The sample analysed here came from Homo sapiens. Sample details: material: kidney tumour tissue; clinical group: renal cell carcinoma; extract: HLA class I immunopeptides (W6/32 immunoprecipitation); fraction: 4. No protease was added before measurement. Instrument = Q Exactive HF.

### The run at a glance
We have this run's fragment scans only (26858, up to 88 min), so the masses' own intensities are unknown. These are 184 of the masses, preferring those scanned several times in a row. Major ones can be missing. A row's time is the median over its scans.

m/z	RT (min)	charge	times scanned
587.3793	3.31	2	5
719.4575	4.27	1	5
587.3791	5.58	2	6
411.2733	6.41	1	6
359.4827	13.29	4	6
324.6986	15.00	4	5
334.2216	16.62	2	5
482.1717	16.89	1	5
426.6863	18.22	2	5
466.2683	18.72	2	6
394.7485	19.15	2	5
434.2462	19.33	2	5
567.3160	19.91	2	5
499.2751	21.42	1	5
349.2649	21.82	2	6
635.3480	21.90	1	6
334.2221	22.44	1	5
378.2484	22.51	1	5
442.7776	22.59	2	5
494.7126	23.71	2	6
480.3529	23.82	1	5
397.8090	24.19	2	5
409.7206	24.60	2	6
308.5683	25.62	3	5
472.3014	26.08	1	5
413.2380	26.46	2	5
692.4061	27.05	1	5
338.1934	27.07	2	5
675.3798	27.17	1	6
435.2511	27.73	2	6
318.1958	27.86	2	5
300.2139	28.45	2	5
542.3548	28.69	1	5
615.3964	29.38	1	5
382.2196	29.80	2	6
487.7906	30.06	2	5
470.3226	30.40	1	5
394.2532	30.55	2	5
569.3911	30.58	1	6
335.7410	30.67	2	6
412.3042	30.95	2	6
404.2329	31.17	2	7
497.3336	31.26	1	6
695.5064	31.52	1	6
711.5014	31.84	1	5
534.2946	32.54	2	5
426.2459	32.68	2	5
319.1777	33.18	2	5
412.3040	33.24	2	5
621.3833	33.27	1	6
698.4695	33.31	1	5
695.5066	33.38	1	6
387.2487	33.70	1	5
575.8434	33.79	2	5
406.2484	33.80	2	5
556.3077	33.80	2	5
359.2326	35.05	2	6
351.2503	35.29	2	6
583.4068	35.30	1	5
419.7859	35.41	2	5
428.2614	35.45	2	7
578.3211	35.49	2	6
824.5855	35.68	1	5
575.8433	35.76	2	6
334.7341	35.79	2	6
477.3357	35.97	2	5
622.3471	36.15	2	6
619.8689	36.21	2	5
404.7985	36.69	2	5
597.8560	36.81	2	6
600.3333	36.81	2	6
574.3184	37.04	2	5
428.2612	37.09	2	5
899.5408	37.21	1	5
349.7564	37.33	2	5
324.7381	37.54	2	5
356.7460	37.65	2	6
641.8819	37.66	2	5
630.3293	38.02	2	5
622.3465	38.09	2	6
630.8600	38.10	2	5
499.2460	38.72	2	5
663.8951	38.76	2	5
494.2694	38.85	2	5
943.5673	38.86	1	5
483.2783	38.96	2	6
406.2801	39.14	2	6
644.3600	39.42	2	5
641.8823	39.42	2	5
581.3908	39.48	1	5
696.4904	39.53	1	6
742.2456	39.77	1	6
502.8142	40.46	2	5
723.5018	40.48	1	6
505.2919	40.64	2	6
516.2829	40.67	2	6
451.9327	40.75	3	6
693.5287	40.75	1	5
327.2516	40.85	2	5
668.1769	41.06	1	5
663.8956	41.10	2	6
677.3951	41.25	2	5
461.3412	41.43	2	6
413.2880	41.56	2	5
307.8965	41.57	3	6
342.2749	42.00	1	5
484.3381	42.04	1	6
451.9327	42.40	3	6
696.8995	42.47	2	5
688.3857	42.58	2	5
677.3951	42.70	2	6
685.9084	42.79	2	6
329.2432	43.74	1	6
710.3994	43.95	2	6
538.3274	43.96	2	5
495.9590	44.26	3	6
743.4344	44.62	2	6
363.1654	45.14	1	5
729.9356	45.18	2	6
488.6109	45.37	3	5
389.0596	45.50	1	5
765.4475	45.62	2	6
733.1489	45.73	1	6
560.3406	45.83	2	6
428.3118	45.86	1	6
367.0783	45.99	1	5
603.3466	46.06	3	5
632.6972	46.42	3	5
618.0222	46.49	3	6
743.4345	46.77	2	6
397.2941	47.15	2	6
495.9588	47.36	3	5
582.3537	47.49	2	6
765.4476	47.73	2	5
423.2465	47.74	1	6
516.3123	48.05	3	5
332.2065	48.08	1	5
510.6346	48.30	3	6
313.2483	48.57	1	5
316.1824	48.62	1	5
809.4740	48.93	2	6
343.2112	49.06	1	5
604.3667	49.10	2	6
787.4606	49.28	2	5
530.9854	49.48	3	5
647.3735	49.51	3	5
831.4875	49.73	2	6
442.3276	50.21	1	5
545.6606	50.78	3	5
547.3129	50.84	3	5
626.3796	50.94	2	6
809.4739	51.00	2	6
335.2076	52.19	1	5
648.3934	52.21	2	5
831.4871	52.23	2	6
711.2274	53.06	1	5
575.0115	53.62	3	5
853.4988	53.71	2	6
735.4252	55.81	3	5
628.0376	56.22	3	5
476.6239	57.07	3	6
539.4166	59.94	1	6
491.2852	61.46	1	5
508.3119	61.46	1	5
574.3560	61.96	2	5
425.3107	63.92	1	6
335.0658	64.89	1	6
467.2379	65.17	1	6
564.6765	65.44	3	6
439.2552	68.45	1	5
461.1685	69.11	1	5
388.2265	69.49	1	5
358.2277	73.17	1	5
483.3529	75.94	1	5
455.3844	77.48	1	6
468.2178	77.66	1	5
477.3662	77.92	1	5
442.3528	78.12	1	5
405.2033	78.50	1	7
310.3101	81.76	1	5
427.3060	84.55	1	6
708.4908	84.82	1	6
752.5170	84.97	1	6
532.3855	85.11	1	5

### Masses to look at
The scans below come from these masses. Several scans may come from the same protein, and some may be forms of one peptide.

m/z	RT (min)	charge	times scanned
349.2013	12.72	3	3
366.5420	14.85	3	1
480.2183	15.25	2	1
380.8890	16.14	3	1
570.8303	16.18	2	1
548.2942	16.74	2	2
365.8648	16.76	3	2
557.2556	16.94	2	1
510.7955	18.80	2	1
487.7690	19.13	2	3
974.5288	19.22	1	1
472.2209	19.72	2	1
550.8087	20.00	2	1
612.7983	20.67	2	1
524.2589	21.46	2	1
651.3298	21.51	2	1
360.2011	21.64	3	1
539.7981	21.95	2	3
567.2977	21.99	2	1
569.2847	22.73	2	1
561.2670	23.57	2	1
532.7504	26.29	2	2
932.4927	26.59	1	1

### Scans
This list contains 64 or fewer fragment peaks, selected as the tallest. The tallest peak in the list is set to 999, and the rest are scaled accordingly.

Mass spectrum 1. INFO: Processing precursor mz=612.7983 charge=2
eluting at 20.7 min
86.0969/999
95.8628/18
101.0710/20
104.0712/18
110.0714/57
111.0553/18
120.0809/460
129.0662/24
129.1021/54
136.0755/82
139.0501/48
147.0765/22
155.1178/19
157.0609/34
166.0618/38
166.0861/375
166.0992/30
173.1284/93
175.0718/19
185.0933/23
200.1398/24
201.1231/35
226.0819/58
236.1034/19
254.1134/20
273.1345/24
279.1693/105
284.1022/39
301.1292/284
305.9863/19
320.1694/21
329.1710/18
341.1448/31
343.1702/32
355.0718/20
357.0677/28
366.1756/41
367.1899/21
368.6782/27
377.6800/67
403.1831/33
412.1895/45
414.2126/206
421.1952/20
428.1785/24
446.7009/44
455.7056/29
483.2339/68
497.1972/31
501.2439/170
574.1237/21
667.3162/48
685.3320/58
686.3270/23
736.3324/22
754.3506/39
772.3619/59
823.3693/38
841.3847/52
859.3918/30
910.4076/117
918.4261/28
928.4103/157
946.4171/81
Leading candidate: YHISPSSSSLF [very strong]
Protein: Laminin subunit alpha-5 (LAMA5, O15230)
What each peak is: Imm-L/I at 86.0969, Imm-H at 110.0714, Imm-F at 120.0809, Imm-Y at 136.0755, SS-CO internal at 147.0765, SS-H2O internal at 157.0609, y1 at 166.0861, IS-CO internal at 173.1284, SS internal at 175.0718, SP internal at 185.0933, IS internal at 201.1231, a2 at 273.1345, y2 at 279.1693, b2 at 301.1292, b6++ at 343.1702, b7-H2O++ at 377.6800, b3 at 414.2126, b8-H2O++ at 421.1952, b4-H2O at 483.2339, b4 at 501.2439, b6-H2O at 667.3162, b6 at 685.3320, b7-H2O at 754.3506, b7 at 772.3619, b8-H2O at 841.3847, b8 at 859.3918, a9 at 918.4261, b9-H2O at 928.4103, b9 at 946.4171

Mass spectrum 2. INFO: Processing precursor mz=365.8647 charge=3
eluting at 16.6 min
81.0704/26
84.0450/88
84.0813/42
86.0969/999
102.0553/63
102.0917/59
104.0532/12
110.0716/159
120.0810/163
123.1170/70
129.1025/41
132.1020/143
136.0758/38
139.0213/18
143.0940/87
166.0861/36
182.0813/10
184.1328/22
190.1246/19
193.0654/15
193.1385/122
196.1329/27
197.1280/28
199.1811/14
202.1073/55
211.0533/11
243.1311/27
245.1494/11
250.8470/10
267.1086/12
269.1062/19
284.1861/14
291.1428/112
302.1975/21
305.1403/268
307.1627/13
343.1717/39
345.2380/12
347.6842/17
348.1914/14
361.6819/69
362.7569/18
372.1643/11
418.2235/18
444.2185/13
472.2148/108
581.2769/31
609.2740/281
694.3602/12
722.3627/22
Leading candidate: RADEHILEL [very strong]
Protein: Exocyst complex component 3-like protein 2 (EXOC3L2, Q2M3D2)
What each peak is: Imm-E-H2O at 84.0450, Imm-L/I at 86.0969, Imm-E at 102.0553, Imm-H at 110.0716, y1 at 132.1020, y2-H2O at 243.1311, EH internal at 267.1086, b5++ at 305.1403, b3 at 343.1717, b6++ at 361.6819, b7++ at 418.2235, a4 at 444.2185, b4 at 472.2148, a5 at 581.2769, b5 at 609.2740, a6 at 694.3602, b6 at 722.3627

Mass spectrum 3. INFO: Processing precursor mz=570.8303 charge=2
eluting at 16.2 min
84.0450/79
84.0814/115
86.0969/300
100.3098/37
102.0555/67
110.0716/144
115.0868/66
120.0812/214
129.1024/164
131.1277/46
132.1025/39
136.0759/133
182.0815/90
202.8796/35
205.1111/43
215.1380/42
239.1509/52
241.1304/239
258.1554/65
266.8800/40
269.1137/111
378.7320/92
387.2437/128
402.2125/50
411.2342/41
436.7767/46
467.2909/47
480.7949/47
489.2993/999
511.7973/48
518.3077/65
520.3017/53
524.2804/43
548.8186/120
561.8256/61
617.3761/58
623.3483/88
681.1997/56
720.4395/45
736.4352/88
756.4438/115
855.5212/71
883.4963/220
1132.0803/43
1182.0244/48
Leading candidate: TRFLVRVSY [very strong]
Protein: Kinesin-like protein KIF3A (KIF3A, Q9Y496)
What each peak is: Imm-L/I at 86.0969, Imm-F at 120.0812, Imm-Y at 136.0759, y1 at 182.0815, b2-NH3 at 241.1304, b2 at 258.1554, y2 at 269.1137, b6-NH3++ at 378.7320, b6++ at 387.2437, b7++ at 436.7767, y8-NH3++ at 511.7973, b4 at 518.3077, y8++ at 520.3017, y4 at 524.2804, precursor-H2O++ at 561.8256, b5 at 617.3761, y5 at 623.3483, y6 at 736.4352, b6-NH3 at 756.4438, b7-NH3 at 855.5212, y7 at 883.4963

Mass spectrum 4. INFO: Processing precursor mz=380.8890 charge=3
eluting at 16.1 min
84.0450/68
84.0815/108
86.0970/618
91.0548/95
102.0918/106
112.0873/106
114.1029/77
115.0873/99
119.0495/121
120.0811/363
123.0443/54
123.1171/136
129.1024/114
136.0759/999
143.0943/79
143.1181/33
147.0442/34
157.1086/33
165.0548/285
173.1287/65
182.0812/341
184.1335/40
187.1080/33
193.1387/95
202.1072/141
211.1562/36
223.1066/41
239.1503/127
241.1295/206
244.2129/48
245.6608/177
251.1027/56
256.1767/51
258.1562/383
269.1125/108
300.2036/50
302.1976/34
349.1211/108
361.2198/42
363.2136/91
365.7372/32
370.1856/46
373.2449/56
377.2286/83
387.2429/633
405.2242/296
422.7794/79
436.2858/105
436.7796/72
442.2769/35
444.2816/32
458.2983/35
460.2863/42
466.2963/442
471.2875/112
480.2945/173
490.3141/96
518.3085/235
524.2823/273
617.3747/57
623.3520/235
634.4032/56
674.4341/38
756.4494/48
Same neutral mass as scan 3, in a different charge state and at about the same time. The peaks in common include that scan's b4, b5, b6++, b7++, y1, y2, y4 and y5.
Leading candidate: TRFLVRVSY [very strong]
Protein: Kinesin-like protein KIF3A (KIF3A, Q9Y496)
What each peak is: Imm-L/I at 86.0970, Imm-R-NH3 at 112.0873, Imm-F at 120.0811, Imm-Y at 136.0759, y1 at 182.0812, VS internal at 187.1080, b2-NH3 at 241.1295, y2-H2O at 251.1027, VR internal at 256.1767, b2 at 258.1562, y2 at 269.1125, a3 at 377.2286, b6++ at 387.2429, b3 at 405.2242, b7++ at 436.7796, VRVS internal at 442.2769, b8-H2O++ at 471.2875, b8++ at 480.2945, a4 at 490.3141, b4 at 518.3085, y4 at 524.2823, b5 at 617.3747, y5 at 623.3520, b6-NH3 at 756.4494

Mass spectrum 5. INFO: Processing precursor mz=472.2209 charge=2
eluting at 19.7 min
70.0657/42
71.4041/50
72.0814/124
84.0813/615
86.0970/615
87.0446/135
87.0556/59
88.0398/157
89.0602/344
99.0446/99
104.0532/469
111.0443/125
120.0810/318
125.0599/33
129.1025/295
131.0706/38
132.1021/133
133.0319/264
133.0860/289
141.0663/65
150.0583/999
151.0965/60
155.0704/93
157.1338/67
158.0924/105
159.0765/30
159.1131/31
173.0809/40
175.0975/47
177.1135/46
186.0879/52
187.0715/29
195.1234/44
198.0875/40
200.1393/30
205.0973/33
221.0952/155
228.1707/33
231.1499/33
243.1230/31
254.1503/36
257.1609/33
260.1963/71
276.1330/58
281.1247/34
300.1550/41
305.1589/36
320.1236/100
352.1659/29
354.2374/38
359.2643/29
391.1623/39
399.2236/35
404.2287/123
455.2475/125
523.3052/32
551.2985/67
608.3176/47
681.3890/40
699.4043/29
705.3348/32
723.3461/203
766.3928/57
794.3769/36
Leading candidate: KAGFFGDAM [very strong]
Protein: Basement membrane-specific heparan sulfate proteoglycan core protein (HSPG2, P98160)
What each peak is: Imm-K-NH3 at 84.0813, Imm-D at 88.0398, Imm-M at 104.0532, Imm-F at 120.0810, y1 at 150.0583, b2 at 200.1393, y2 at 221.0952, b3 at 257.1609, AGF internal at 276.1330, FGD internal at 320.1236, GFF internal at 352.1659, FGDA internal at 391.1623, b4 at 404.2287, a5 at 523.3052, b5 at 551.2985, b6 at 608.3176, b7-H2O at 705.3348, b7 at 723.3461, a8 at 766.3928, b8 at 794.3769

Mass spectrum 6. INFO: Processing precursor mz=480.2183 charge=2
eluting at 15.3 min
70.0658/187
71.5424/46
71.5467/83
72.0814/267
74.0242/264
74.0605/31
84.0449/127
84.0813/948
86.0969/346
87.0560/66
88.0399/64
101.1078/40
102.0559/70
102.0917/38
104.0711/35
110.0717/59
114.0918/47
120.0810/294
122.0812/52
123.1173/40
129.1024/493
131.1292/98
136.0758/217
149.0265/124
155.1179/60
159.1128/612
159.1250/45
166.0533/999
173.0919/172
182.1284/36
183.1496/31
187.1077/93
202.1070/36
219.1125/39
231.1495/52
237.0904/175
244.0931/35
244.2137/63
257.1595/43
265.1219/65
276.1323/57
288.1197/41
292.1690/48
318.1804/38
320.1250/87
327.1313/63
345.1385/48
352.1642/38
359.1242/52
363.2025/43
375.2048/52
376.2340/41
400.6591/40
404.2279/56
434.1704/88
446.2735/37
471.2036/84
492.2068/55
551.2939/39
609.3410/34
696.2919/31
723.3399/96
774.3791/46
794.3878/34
Compared with scan 5, this peptide measures about 15.99 Da heavier. The peaks in common include scan 5's b3, b4, b5, b7 and b8. Moved by the same mass: that scan's y1 to 166.0533, y2 to 237.0904.
Leading candidate: KAGFFGDAM[Oxidation] [very strong]
Protein: Basement membrane-specific heparan sulfate proteoglycan core protein (HSPG2, P98160)
What each peak is: Imm-K-NH3 at 84.0813, Imm-D at 88.0399, a1 at 101.1078, y1-CH4SO at 102.0559, Imm-F at 120.0810, y1 at 166.0533, y2-CH4SO at 173.0919, b2-H2O at 182.1284, y2 at 237.0904, GDA internal at 244.0931, b3 at 257.1595, AGF internal at 276.1323, y3-CH4SO at 288.1197, FGD internal at 320.1250, y4-CH4SO at 345.1385, GFF internal at 352.1642, a4 at 376.2340, b4 at 404.2279, precursor-H2O++ at 471.2036, y5-CH4SO at 492.2068, b5 at 551.2939, y7-CH4SO at 696.2919, b7 at 723.3399, b8 at 794.3878

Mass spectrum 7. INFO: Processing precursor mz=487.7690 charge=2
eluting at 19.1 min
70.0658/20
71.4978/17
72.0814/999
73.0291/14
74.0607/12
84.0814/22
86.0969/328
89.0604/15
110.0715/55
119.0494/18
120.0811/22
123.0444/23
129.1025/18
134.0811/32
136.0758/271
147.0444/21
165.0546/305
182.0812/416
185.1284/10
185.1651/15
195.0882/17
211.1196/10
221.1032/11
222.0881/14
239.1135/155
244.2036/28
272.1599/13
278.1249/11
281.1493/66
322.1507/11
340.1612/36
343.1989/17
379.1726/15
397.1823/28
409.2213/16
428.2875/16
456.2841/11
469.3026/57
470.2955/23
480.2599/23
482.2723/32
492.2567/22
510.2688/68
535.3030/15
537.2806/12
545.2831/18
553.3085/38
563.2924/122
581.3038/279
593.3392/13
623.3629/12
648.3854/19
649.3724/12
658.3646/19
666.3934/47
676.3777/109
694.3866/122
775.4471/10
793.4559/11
Leading candidate: THTGLALVY [very strong]
Protein: von Willebrand factor A domain-containing protein 1 (VWA1, Q6PCB0)
What each peak is: Imm-V at 72.0814, a1 at 74.0607, Imm-L/I at 86.0969, Imm-H at 110.0715, Imm-Y at 136.0758, y1 at 182.0812, LA internal at 185.1284, a2 at 211.1196, b2-H2O at 221.1032, b2 at 239.1135, TGL internal at 272.1599, y2 at 281.1493, b3-H2O at 322.1507, b3 at 340.1612, TGLA internal at 343.1989, b4-H2O at 379.1726, b4 at 397.1823, HTGL internal at 409.2213, a5 at 482.2723, b5-H2O at 492.2567, b5 at 510.2688, a6 at 553.3085, b6-H2O at 563.2924, b6 at 581.3038, a7 at 666.3934, b7-H2O at 676.3777, b7 at 694.3866, b8-H2O at 775.4471, b8 at 793.4559

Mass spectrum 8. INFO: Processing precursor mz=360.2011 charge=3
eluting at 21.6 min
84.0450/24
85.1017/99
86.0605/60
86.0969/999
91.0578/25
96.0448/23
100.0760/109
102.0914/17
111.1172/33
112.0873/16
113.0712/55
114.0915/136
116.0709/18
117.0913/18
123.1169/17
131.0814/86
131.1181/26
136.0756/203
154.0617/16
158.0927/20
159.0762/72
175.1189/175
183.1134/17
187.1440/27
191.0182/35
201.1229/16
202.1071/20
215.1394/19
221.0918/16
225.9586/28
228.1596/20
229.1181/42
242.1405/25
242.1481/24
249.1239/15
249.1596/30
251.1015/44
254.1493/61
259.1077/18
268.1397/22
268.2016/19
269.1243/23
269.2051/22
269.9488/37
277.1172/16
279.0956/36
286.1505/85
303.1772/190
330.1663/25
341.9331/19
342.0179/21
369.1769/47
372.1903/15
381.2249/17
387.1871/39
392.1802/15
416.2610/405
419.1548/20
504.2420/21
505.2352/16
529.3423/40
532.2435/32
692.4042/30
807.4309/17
Leading candidate: GTLDYILQR [very strong]
Protein: Alpha-ketoglutarate-dependent dioxygenase FTO (FTO, Q9C0B1)
What each peak is: Imm-Q-NH3 at 84.0450, Imm-L/I at 86.0969, Imm-R-NH3 at 112.0873, a2 at 131.0814, Imm-Y at 136.0756, y1-NH3 at 158.0927, b2 at 159.0762, y1 at 175.1189, TL-CO internal at 187.1440, LD-CO internal at 201.1229, TL internal at 215.1394, LD internal at 229.1181, LQ internal at 242.1481, DY-CO internal at 251.1015, b3-H2O at 254.1493, DY internal at 279.0956, y2-NH3 at 286.1505, y2 at 303.1772, TLD internal at 330.1663, b4-H2O at 369.1769, b4 at 387.1871, LDY internal at 392.1802, y3 at 416.2610, y4 at 529.3423, b5-H2O at 532.2435, y5 at 692.4042, y6 at 807.4309

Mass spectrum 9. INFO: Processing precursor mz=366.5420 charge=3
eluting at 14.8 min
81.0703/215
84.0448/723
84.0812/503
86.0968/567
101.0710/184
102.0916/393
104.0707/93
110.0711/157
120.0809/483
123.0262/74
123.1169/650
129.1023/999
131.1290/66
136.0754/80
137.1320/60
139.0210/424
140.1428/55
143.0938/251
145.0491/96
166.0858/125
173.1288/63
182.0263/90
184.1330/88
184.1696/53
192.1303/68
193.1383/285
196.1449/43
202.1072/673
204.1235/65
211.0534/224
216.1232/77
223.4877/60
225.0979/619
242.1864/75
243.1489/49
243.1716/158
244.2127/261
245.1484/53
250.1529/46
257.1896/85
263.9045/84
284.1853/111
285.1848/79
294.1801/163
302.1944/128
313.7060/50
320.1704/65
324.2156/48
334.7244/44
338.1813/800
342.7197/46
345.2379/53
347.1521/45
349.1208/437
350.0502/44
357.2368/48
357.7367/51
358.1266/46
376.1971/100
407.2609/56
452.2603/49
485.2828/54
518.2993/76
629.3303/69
Leading candidate: SHLPQQLKF [very strong]
Protein: TLE family member 5 (TLE5, Q08117)
What each peak is: Imm-Q-NH3 at 84.0448, Imm-K-NH3 at 84.0812, Imm-L/I at 86.0968, Imm-Q at 101.0710, Imm-H at 110.0711, Imm-F at 120.0809, y1 at 166.0858, b2 at 225.0979, y2 at 294.1801, b3-H2O at 320.1704, b3 at 338.1813, y3 at 407.2609, y4-NH3 at 518.2993

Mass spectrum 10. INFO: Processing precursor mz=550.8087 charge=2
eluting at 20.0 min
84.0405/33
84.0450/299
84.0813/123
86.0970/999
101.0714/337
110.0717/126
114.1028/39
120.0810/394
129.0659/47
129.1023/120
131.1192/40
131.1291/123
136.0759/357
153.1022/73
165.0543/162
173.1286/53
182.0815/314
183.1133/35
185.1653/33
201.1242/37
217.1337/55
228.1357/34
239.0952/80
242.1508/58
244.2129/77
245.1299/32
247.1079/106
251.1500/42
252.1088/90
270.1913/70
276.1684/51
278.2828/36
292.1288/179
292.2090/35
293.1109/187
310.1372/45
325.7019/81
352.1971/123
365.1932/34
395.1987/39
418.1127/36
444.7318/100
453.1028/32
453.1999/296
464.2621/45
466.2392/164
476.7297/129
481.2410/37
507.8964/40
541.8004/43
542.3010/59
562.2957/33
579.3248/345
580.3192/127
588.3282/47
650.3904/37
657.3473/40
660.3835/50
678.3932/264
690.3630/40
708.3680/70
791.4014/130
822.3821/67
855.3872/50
Leading candidate: TLHNLVIQY [very strong]
Protein: Kinesin light chain 4 (KLC4, Q9NSK0) (or a close relative)
What each peak is: Imm-Q-NH3 at 84.0450, Imm-L/I at 86.0970, Imm-Q at 101.0714, Imm-H at 110.0717, Imm-Y at 136.0759, y1 at 182.0815, NL internal at 228.1357, IQ internal at 242.1508, LH internal at 251.1500, HN internal at 252.1088, y2-H2O at 292.1288, y2-NH3 at 293.1109, y2 at 310.1372, b3 at 352.1971, LHN internal at 365.1932, HNLV internal at 464.2621, b4 at 466.2392, precursor-H2O++ at 541.8004, precursor-NH3++ at 542.3010, b5-NH3 at 562.2957, b5 at 579.3248, b6-H2O at 660.3835, b6 at 678.3932

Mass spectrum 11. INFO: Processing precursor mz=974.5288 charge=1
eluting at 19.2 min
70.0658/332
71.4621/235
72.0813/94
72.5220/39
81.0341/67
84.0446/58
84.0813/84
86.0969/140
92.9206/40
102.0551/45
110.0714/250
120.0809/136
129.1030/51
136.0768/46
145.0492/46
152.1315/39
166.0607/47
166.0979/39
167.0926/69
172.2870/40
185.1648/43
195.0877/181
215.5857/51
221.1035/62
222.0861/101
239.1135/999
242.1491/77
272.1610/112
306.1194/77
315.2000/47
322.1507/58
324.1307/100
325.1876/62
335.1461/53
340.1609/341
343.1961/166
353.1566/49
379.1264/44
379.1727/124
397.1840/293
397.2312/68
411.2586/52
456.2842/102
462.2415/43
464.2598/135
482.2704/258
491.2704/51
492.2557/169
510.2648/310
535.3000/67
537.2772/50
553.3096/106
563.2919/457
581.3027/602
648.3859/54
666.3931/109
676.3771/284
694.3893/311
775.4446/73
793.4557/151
The same neutral mass as scan 7, in a different charge state and at about the same time. Shared peaks include scan 7's b2, b3, b4, b5, b6, b7 and b8.
Leading candidate: THTGLALVY [very strong]
Protein: von Willebrand factor A domain-containing protein 1 (VWA1, Q6PCB0)
What each peak is: Imm-V at 72.0813, Imm-L/I at 86.0969, Imm-H at 110.0714, Imm-Y at 136.0768, b2 at 239.1135, GLA internal at 242.1491, TGL internal at 272.1610, b3 at 340.1609, TGLA internal at 343.1961, b4-H2O at 379.1727, b4 at 397.1840, a5 at 482.2704, b5-H2O at 492.2557, b5 at 510.2648, a6 at 553.3096, b6-H2O at 563.2919, b6 at 581.3027, a7 at 666.3931, b7-H2O at 676.3771, b7 at 694.3893, b8-H2O at 775.4446, b8 at 793.4557

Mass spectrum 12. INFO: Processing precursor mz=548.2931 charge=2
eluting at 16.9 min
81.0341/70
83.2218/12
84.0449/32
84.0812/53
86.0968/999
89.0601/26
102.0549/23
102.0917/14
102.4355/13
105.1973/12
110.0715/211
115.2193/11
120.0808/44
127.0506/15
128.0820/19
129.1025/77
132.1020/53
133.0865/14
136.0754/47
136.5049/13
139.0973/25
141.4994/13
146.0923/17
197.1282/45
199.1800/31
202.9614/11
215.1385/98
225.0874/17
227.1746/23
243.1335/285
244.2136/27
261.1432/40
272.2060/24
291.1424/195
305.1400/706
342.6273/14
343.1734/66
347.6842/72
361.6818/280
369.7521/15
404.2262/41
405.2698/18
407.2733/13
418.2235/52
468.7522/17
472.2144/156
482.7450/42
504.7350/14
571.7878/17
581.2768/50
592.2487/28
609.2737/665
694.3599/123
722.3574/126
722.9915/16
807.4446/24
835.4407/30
The same neutral mass as scan 2, at another charge and at about the same time. Recurring here: that scan's b3, b4, b5, b5++, b6, b6++, b7++ and y1.
Leading candidate: RADEHILEL [very strong]
Protein: Exocyst complex component 3-like protein 2 (EXOC3L2, Q2M3D2)
What each peak is: Imm-E-H2O at 84.0449, Imm-L/I at 86.0968, Imm-E at 102.0549, Imm-H at 110.0715, y1 at 132.1020, IL-CO internal at 199.1800, IL internal at 227.1746, y2-H2O at 243.1335, y2 at 261.1432, b5++ at 305.1400, b3 at 343.1734, b6++ at 361.6818, b7++ at 418.2235, b4 at 472.2144, b8++ at 482.7450, a5 at 581.2768, b5-NH3 at 592.2487, b5 at 609.2737, a6 at 694.3599, b6 at 722.3574, a7 at 807.4446, b7 at 835.4407

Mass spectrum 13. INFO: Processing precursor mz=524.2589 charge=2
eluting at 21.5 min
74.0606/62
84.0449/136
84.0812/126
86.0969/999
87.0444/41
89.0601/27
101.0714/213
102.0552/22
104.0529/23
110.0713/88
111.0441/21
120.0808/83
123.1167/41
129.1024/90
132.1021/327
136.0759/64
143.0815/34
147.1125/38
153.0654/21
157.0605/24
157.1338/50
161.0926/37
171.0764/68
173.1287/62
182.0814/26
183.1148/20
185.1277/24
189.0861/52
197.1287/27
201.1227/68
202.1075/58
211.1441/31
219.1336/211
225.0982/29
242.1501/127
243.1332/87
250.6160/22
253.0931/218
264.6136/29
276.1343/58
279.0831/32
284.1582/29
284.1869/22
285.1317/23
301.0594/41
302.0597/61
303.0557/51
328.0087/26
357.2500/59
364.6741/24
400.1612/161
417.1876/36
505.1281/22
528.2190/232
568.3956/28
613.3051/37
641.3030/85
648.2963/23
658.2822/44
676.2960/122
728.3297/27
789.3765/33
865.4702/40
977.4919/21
Leading candidate: DHFQLSTSL [very strong]
Protein: Rho guanine nucleotide exchange factor 5 (ARHGEF5, Q12774)
What each peak is: Imm-T at 74.0606, Imm-Q-NH3 at 84.0449, Imm-L/I at 86.0969, Imm-Q at 101.0714, Imm-H at 110.0713, Imm-F at 120.0808, y1 at 132.1021, ST-CO internal at 161.0926, ST-H2O internal at 171.0764, ST internal at 189.0861, y2-H2O at 201.1227, y2 at 219.1336, a2 at 225.0982, QL internal at 242.1501, b2 at 253.0931, b4++ at 264.6136, FQ internal at 276.1343, HF internal at 285.1317, b6++ at 364.6741, b3 at 400.1612, b4 at 528.2190, a5 at 613.3051, b5 at 641.3030, b6 at 728.3297

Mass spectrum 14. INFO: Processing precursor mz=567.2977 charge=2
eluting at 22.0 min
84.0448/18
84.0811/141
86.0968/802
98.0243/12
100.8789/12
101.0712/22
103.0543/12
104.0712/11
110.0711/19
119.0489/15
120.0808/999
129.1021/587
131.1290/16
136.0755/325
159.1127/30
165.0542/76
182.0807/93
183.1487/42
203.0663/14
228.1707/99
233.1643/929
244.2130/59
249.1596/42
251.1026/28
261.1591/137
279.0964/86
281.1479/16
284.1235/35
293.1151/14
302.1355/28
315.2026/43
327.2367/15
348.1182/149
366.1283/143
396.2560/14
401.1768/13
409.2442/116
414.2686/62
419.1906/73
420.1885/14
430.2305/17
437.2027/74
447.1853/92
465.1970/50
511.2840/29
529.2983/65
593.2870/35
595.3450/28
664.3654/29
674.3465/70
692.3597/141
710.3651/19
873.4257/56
Leading candidate: FIYDSVKVY [strong]
Protein: Solute carrier family 25 member 3 (SLC25A3, Q00325)
What each peak is: Imm-K-NH3 at 84.0811, Imm-L/I at 86.0968, Imm-F at 120.0808, Imm-Y at 136.0755, y1 at 182.0807, DS internal at 203.0663, VK internal at 228.1707, a2 at 233.1643, YD-CO internal at 251.1026, b2 at 261.1591, YD internal at 279.0964, y2 at 281.1479, DSV-H2O internal at 284.1235, DSV internal at 302.1355, SVK internal at 315.2026, VKV internal at 327.2367, YDS-H2O internal at 348.1182, YDS internal at 366.1283, y3 at 409.2442, SVKV internal at 414.2686, DSVK internal at 430.2305, YDSV internal at 465.1970, y5 at 595.3450, y6-H2O at 692.3597, y6 at 710.3651, y7 at 873.4257

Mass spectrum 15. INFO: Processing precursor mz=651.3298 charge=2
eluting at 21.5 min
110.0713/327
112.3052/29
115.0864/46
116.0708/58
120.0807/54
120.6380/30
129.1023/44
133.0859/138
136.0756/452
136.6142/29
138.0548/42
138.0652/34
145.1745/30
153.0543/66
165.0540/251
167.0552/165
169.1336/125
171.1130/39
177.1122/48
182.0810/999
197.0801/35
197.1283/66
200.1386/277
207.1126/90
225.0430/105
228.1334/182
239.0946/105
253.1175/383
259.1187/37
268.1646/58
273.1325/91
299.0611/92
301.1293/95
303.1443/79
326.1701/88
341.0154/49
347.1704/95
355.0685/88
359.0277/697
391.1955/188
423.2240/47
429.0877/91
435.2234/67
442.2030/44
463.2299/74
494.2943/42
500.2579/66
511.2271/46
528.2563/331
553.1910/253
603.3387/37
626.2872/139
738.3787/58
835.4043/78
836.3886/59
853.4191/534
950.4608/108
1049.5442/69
Leading candidate: NIYHPLDPVAY [very strong]
Protein: SEC23-interacting protein (SEC23IP, Q9Y6Y8)
What each peak is: Imm-H at 110.0713, Imm-Y at 136.0756, PV-CO internal at 169.1336, VA internal at 171.1130, y1 at 182.0810, PV internal at 197.1283, a2 at 200.1386, b2 at 228.1334, y2 at 253.1175, PVA internal at 268.1646, YH-CO internal at 273.1325, YH internal at 301.1293, PLD internal at 326.1701, b3 at 391.1955, PLDP internal at 423.2240, HPLD internal at 463.2299, a4 at 500.2579, b4-NH3 at 511.2271, b4 at 528.2563, b7-H2O at 835.4043, b7-NH3 at 836.3886, b7 at 853.4191, b8 at 950.4608, b9 at 1049.5442

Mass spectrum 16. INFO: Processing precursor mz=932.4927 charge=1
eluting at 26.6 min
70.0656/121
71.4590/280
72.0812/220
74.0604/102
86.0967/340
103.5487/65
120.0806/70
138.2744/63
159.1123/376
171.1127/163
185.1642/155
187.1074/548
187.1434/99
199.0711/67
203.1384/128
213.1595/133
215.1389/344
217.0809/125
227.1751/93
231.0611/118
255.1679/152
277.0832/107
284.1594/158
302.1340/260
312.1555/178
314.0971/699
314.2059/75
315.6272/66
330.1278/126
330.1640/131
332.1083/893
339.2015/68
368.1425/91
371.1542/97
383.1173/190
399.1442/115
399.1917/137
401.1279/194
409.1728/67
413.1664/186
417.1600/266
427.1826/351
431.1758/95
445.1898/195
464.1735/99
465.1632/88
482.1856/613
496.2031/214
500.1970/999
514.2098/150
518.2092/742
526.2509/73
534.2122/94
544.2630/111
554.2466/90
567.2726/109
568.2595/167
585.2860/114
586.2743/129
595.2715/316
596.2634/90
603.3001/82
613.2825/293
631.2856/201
Leading candidate: SVDDTIVAL [very strong]
Protein: Nuclear pore complex protein Nup98-Nup96 (NUP98, P52948)
What each peak is: Imm-V at 72.0812, Imm-T at 74.0604, Imm-L/I at 86.0967, a2 at 159.1123, b2 at 187.1074, y2 at 203.1384, b3 at 302.1340, DTI-H2O internal at 312.1555, DDT-H2O internal at 314.0971, TIV internal at 314.2059, VDD internal at 330.1278, DTI internal at 330.1640, DDT internal at 332.1083, b4 at 417.1600, VDDT internal at 431.1758, DDTI internal at 445.1898, b5-H2O at 500.1970, b5 at 518.2092, a6 at 603.3001, b6-H2O at 613.2825, b6 at 631.2856

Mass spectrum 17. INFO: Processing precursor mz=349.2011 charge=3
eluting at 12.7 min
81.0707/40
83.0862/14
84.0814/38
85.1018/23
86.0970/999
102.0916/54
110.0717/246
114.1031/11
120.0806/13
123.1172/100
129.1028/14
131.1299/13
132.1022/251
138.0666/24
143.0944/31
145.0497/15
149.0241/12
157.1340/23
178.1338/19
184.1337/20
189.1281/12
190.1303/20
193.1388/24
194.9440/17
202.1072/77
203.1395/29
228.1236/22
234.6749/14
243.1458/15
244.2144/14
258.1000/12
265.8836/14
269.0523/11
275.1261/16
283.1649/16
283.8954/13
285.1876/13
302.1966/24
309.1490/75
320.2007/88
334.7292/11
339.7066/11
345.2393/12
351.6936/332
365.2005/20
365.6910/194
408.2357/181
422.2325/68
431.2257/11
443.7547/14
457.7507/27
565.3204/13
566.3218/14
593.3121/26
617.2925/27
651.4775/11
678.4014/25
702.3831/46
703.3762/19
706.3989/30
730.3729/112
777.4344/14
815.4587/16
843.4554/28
Leading candidate: HHREGLLAI [very strong]
Protein: Junction plakoglobin (JUP, P14923) (or a close relative)
What each peak is: Imm-L/I at 86.0970, Imm-H at 110.0717, y1 at 132.1022, b2++ at 138.0666, y2 at 203.1395, b2 at 275.1261, b5++ at 309.1490, b6++ at 365.6910, b7++ at 422.2325, b3 at 431.2257, b8++ at 457.7507, b5 at 617.2925, a6 at 702.3831, b6 at 730.3729, a7 at 815.4587, b7 at 843.4554

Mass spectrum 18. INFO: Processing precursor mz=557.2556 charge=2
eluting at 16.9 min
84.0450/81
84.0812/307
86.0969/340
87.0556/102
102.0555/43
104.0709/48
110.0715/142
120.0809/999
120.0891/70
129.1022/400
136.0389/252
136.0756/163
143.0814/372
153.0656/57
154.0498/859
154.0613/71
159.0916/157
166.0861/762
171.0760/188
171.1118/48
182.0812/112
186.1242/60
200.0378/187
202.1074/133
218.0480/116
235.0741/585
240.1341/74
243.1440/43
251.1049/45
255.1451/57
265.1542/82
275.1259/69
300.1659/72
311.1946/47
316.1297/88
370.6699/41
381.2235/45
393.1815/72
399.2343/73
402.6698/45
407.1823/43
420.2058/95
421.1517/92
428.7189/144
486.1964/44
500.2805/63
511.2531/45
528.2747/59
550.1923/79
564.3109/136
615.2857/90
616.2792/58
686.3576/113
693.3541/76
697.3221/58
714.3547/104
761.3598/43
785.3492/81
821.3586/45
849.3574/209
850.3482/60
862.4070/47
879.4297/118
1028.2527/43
Leading candidate: SM[Oxidation]WEKGNVF [very strong]
Protein: Caldesmon (CALD1, Q05682)
What each peak is: Imm-E-H2O at 84.0450, Imm-K-NH3 at 84.0812, Imm-N at 87.0556, Imm-E at 102.0555, Imm-F at 120.0809, Imm-W at 159.0916, y1 at 166.0861, b2-CH4SO at 171.0760, b2 at 235.0741, y2 at 265.1542, KGN internal at 300.1659, KGNV internal at 399.2343, b3 at 421.1517, b4-CH4SO at 486.1964, b4 at 550.1923, y5 at 564.3109, y6 at 693.3541, b7-CH4SO at 785.3492, a7 at 821.3586, b7 at 849.3574, y7-NH3 at 862.4070, y7 at 879.4297

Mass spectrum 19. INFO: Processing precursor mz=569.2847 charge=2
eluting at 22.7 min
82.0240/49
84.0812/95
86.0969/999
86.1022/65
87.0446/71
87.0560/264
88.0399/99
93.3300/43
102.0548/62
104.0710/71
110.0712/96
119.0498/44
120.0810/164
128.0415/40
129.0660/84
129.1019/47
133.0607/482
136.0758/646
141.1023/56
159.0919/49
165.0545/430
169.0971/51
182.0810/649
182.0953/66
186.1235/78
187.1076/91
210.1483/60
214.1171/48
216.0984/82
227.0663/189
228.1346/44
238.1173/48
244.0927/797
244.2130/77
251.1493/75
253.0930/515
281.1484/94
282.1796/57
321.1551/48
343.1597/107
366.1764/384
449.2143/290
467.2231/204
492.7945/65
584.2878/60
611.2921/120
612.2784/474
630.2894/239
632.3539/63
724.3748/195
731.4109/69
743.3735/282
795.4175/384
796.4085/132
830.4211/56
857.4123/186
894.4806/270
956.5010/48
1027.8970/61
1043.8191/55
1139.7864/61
Leading candidate: DHLTYLNVY [very strong]
Protein: Pre-mRNA-splicing factor ATP-dependent RNA helicase PRP16 (DHX38, Q92620)
What each peak is: Imm-L/I at 86.0969, Imm-N at 87.0560, a1 at 88.0399, Imm-H at 110.0712, Imm-Y at 136.0758, y1 at 182.0810, NV-CO internal at 186.1235, NV internal at 214.1171, LN internal at 228.1346, HL internal at 251.1493, b2 at 253.0930, y2 at 281.1484, b3 at 366.1764, b4-H2O at 449.2143, b4 at 467.2231, b5-H2O at 612.2784, b5 at 630.2894, b6 at 743.3735, b7 at 857.4123

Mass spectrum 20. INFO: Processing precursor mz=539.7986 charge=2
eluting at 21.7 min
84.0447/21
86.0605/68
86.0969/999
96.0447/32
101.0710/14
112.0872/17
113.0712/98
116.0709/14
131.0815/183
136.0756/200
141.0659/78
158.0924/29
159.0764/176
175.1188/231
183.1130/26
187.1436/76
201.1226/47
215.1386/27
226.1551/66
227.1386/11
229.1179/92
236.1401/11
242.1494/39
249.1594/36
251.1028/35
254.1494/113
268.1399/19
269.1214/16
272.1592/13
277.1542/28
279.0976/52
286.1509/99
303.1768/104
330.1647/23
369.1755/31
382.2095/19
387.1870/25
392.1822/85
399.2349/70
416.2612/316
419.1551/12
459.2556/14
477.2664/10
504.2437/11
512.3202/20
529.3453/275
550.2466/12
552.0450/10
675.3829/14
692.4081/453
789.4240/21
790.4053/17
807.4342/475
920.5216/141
The same neutral mass as scan 8, in a different charge state and at about the same time. Recurring here: that scan's b2, b4, y1, y2, y3, y4, y5 and y6.
Leading candidate: GTLDYILQR [very strong]
Protein: Alpha-ketoglutarate-dependent dioxygenase FTO (FTO, Q9C0B1)
What each peak is: Imm-Q-NH3 at 84.0447, Imm-L/I at 86.0969, Imm-Q at 101.0710, Imm-R-NH3 at 112.0872, a2 at 131.0815, Imm-Y at 136.0756, b2-H2O at 141.0659, y1-NH3 at 158.0924, b2 at 159.0764, y1 at 175.1188, TL-CO internal at 187.1436, LD-CO internal at 201.1226, TL internal at 215.1386, LD internal at 229.1179, LQ internal at 242.1494, YI-CO internal at 249.1594, DY-CO internal at 251.1028, b3-H2O at 254.1494, b3 at 272.1592, YI internal at 277.1542, DY internal at 279.0976, y2-NH3 at 286.1509, y2 at 303.1768, TLD internal at 330.1647, b4-H2O at 369.1755, b4 at 387.1870, LDY internal at 392.1822, y3-NH3 at 399.2349, y3 at 416.2612, y4-NH3 at 512.3202, y4 at 529.3453, b5 at 550.2466, y5-NH3 at 675.3829, y5 at 692.4081, y6-H2O at 789.4240, y6-NH3 at 790.4053, y6 at 807.4342, y7 at 920.5216

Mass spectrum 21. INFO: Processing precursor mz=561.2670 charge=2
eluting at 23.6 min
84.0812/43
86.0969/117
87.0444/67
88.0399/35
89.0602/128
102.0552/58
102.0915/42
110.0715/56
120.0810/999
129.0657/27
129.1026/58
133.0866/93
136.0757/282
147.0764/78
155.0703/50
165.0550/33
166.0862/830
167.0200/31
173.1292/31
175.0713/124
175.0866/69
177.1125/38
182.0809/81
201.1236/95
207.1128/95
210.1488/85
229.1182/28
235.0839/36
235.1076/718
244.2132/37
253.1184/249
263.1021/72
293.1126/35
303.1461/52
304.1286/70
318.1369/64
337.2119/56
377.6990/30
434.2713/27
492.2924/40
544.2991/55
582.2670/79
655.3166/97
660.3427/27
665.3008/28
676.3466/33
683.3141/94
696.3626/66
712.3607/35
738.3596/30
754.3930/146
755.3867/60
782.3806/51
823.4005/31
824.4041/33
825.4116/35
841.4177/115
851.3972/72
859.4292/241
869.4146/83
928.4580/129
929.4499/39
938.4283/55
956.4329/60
Leading candidate: DFYRTVSSF [very strong]
Protein: Chromodomain-helicase-DNA-binding protein 6 (CHD6, Q8TD26)
What each peak is: a1 at 88.0399, Imm-F at 120.0810, Imm-Y at 136.0757, SS-CO internal at 147.0764, y1 at 166.0862, TV-CO internal at 173.1292, SS internal at 175.0713, TV internal at 201.1236, a2 at 235.1076, y2 at 253.1184, b2 at 263.1021, b4 at 582.2670, a5 at 655.3166, b5-H2O at 665.3008, b5 at 683.3141, y6 at 696.3626, b6 at 782.3806, y7-H2O at 841.4177, b7-H2O at 851.3972, y7 at 859.4292, b7 at 869.4146, b8-H2O at 938.4283

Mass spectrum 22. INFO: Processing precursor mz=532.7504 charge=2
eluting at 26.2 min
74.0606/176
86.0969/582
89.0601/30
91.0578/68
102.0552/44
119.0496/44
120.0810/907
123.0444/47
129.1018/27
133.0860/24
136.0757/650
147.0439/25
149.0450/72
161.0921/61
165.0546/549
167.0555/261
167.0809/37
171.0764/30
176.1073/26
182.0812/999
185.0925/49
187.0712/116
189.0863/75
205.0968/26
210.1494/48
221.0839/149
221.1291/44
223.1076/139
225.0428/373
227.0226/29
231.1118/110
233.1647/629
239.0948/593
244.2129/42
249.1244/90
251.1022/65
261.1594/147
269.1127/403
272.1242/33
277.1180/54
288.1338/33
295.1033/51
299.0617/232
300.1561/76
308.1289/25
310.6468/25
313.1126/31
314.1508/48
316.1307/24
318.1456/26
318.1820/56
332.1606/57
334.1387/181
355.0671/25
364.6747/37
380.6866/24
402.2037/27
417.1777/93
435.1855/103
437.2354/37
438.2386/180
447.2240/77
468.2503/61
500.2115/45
Leading candidate: FIGEFTTSY [strong]
Protein: Copine-5 (CPNE5, Q9HCH3) (or a close relative)
What each peak is: Imm-T at 74.0606, Imm-L/I at 86.0969, Imm-E at 102.0552, Imm-F at 120.0810, Imm-Y at 136.0757, TS-CO internal at 161.0921, TS-H2O internal at 171.0764, y1 at 182.0812, GE internal at 187.0712, TS internal at 189.0863, FT-CO internal at 221.1291, FT-H2O internal at 231.1118, a2 at 233.1647, FT internal at 249.1244, y2-H2O at 251.1022, b2 at 261.1594, y2 at 269.1127, EF internal at 277.1180, IGE internal at 300.1561, GEF-H2O internal at 316.1307, b3 at 318.1820, GEF internal at 334.1387, GEFT internal at 435.1855, b4 at 447.2240

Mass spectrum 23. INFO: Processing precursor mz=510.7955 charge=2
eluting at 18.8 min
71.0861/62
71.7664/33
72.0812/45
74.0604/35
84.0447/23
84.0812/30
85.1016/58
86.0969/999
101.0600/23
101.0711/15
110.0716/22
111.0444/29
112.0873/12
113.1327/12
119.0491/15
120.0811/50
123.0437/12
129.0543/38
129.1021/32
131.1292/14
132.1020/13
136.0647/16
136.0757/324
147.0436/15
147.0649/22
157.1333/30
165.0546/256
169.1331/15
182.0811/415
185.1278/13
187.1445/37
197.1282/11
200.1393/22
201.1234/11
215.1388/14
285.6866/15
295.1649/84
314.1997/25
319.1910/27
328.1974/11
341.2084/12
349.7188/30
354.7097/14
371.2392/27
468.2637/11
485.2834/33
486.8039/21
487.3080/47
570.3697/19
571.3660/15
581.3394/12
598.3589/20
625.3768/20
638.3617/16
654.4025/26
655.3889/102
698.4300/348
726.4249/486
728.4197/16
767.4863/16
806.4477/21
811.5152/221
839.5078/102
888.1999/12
Leading candidate: TLRNLGALY [very strong]
Protein: Kinesin light chain 4 (KLC4, Q9NSK0)
What each peak is: a1 at 74.0604, Imm-L/I at 86.0969, Imm-R-NH3 at 112.0873, Imm-Y at 136.0757, AL-CO internal at 157.1333, y1 at 182.0811, AL internal at 185.1278, a2 at 187.1445, b2-H2O at 197.1282, b2 at 215.1388, y2 at 295.1649, b6-H2O++ at 319.1910, b6++ at 328.1974, b7-H2O++ at 354.7097, b3 at 371.2392, b4 at 485.2834, b5-NH3 at 581.3394, b6-NH3 at 638.3617, b6 at 655.3889, a7 at 698.4300, b7 at 726.4249, y7 at 806.4477, a8 at 811.5152, b8 at 839.5078

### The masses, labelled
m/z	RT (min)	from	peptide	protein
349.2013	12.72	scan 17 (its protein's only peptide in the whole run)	HHREGLLAI	JUP (or a close relative) (rests on one peptide)
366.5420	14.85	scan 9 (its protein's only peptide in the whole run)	SHLPQQLKF	TLE5 (rests on one peptide)
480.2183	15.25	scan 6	KAGFFGDAM[Oxidation]	HSPG2
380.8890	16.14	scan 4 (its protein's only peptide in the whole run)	TRFLVRVSY	KIF3A (rests on one peptide)
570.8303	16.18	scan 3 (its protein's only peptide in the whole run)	TRFLVRVSY	KIF3A (rests on one peptide)
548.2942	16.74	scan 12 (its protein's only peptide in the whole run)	RADEHILEL	EXOC3L2 (rests on one peptide)
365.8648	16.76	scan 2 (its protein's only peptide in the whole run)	RADEHILEL	EXOC3L2 (rests on one peptide)
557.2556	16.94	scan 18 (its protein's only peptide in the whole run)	SM[Oxidation]WEKGNVF	CALD1 (rests on one peptide)
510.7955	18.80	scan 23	TLRNLGALY	KLC4
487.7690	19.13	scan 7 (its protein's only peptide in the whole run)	THTGLALVY	VWA1 (rests on one peptide)
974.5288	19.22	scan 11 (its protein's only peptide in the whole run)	THTGLALVY	VWA1 (rests on one peptide)
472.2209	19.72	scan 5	KAGFFGDAM	HSPG2
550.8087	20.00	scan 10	TLHNLVIQY	KLC4 (or a close relative)
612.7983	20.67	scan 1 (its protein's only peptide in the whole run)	YHISPSSSSLF	LAMA5 (rests on one peptide)
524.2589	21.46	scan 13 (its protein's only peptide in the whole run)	DHFQLSTSL	ARHGEF5 (rests on one peptide)
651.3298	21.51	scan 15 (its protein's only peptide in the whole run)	NIYHPLDPVAY	SEC23IP (rests on one peptide)
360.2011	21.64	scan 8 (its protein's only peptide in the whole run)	GTLDYILQR	FTO (rests on one peptide)
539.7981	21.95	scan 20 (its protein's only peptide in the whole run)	GTLDYILQR	FTO (rests on one peptide)
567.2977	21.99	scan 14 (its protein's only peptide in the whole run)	FIYDSVKVY	SLC25A3 (rests on one peptide)
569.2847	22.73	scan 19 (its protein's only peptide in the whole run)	DHLTYLNVY	DHX38 (rests on one peptide)
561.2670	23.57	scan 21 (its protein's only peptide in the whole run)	DFYRTVSSF	CHD6 (rests on one peptide)
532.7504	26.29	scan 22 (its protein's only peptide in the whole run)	FIGEFTTSY	CPNE5 (or a close relative) (rests on one peptide)
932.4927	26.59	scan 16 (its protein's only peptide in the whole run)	SVDDTIVAL	NUP98 (rests on one peptide)

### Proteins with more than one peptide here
- Scans 10 and 23: 2 peptides of Kinesin light chain 4 (KLC4, Q9NSK0). These scans cover residues 213-221 and 466-474 of its 619 residues. 1 of the peptides could also come from a close relative.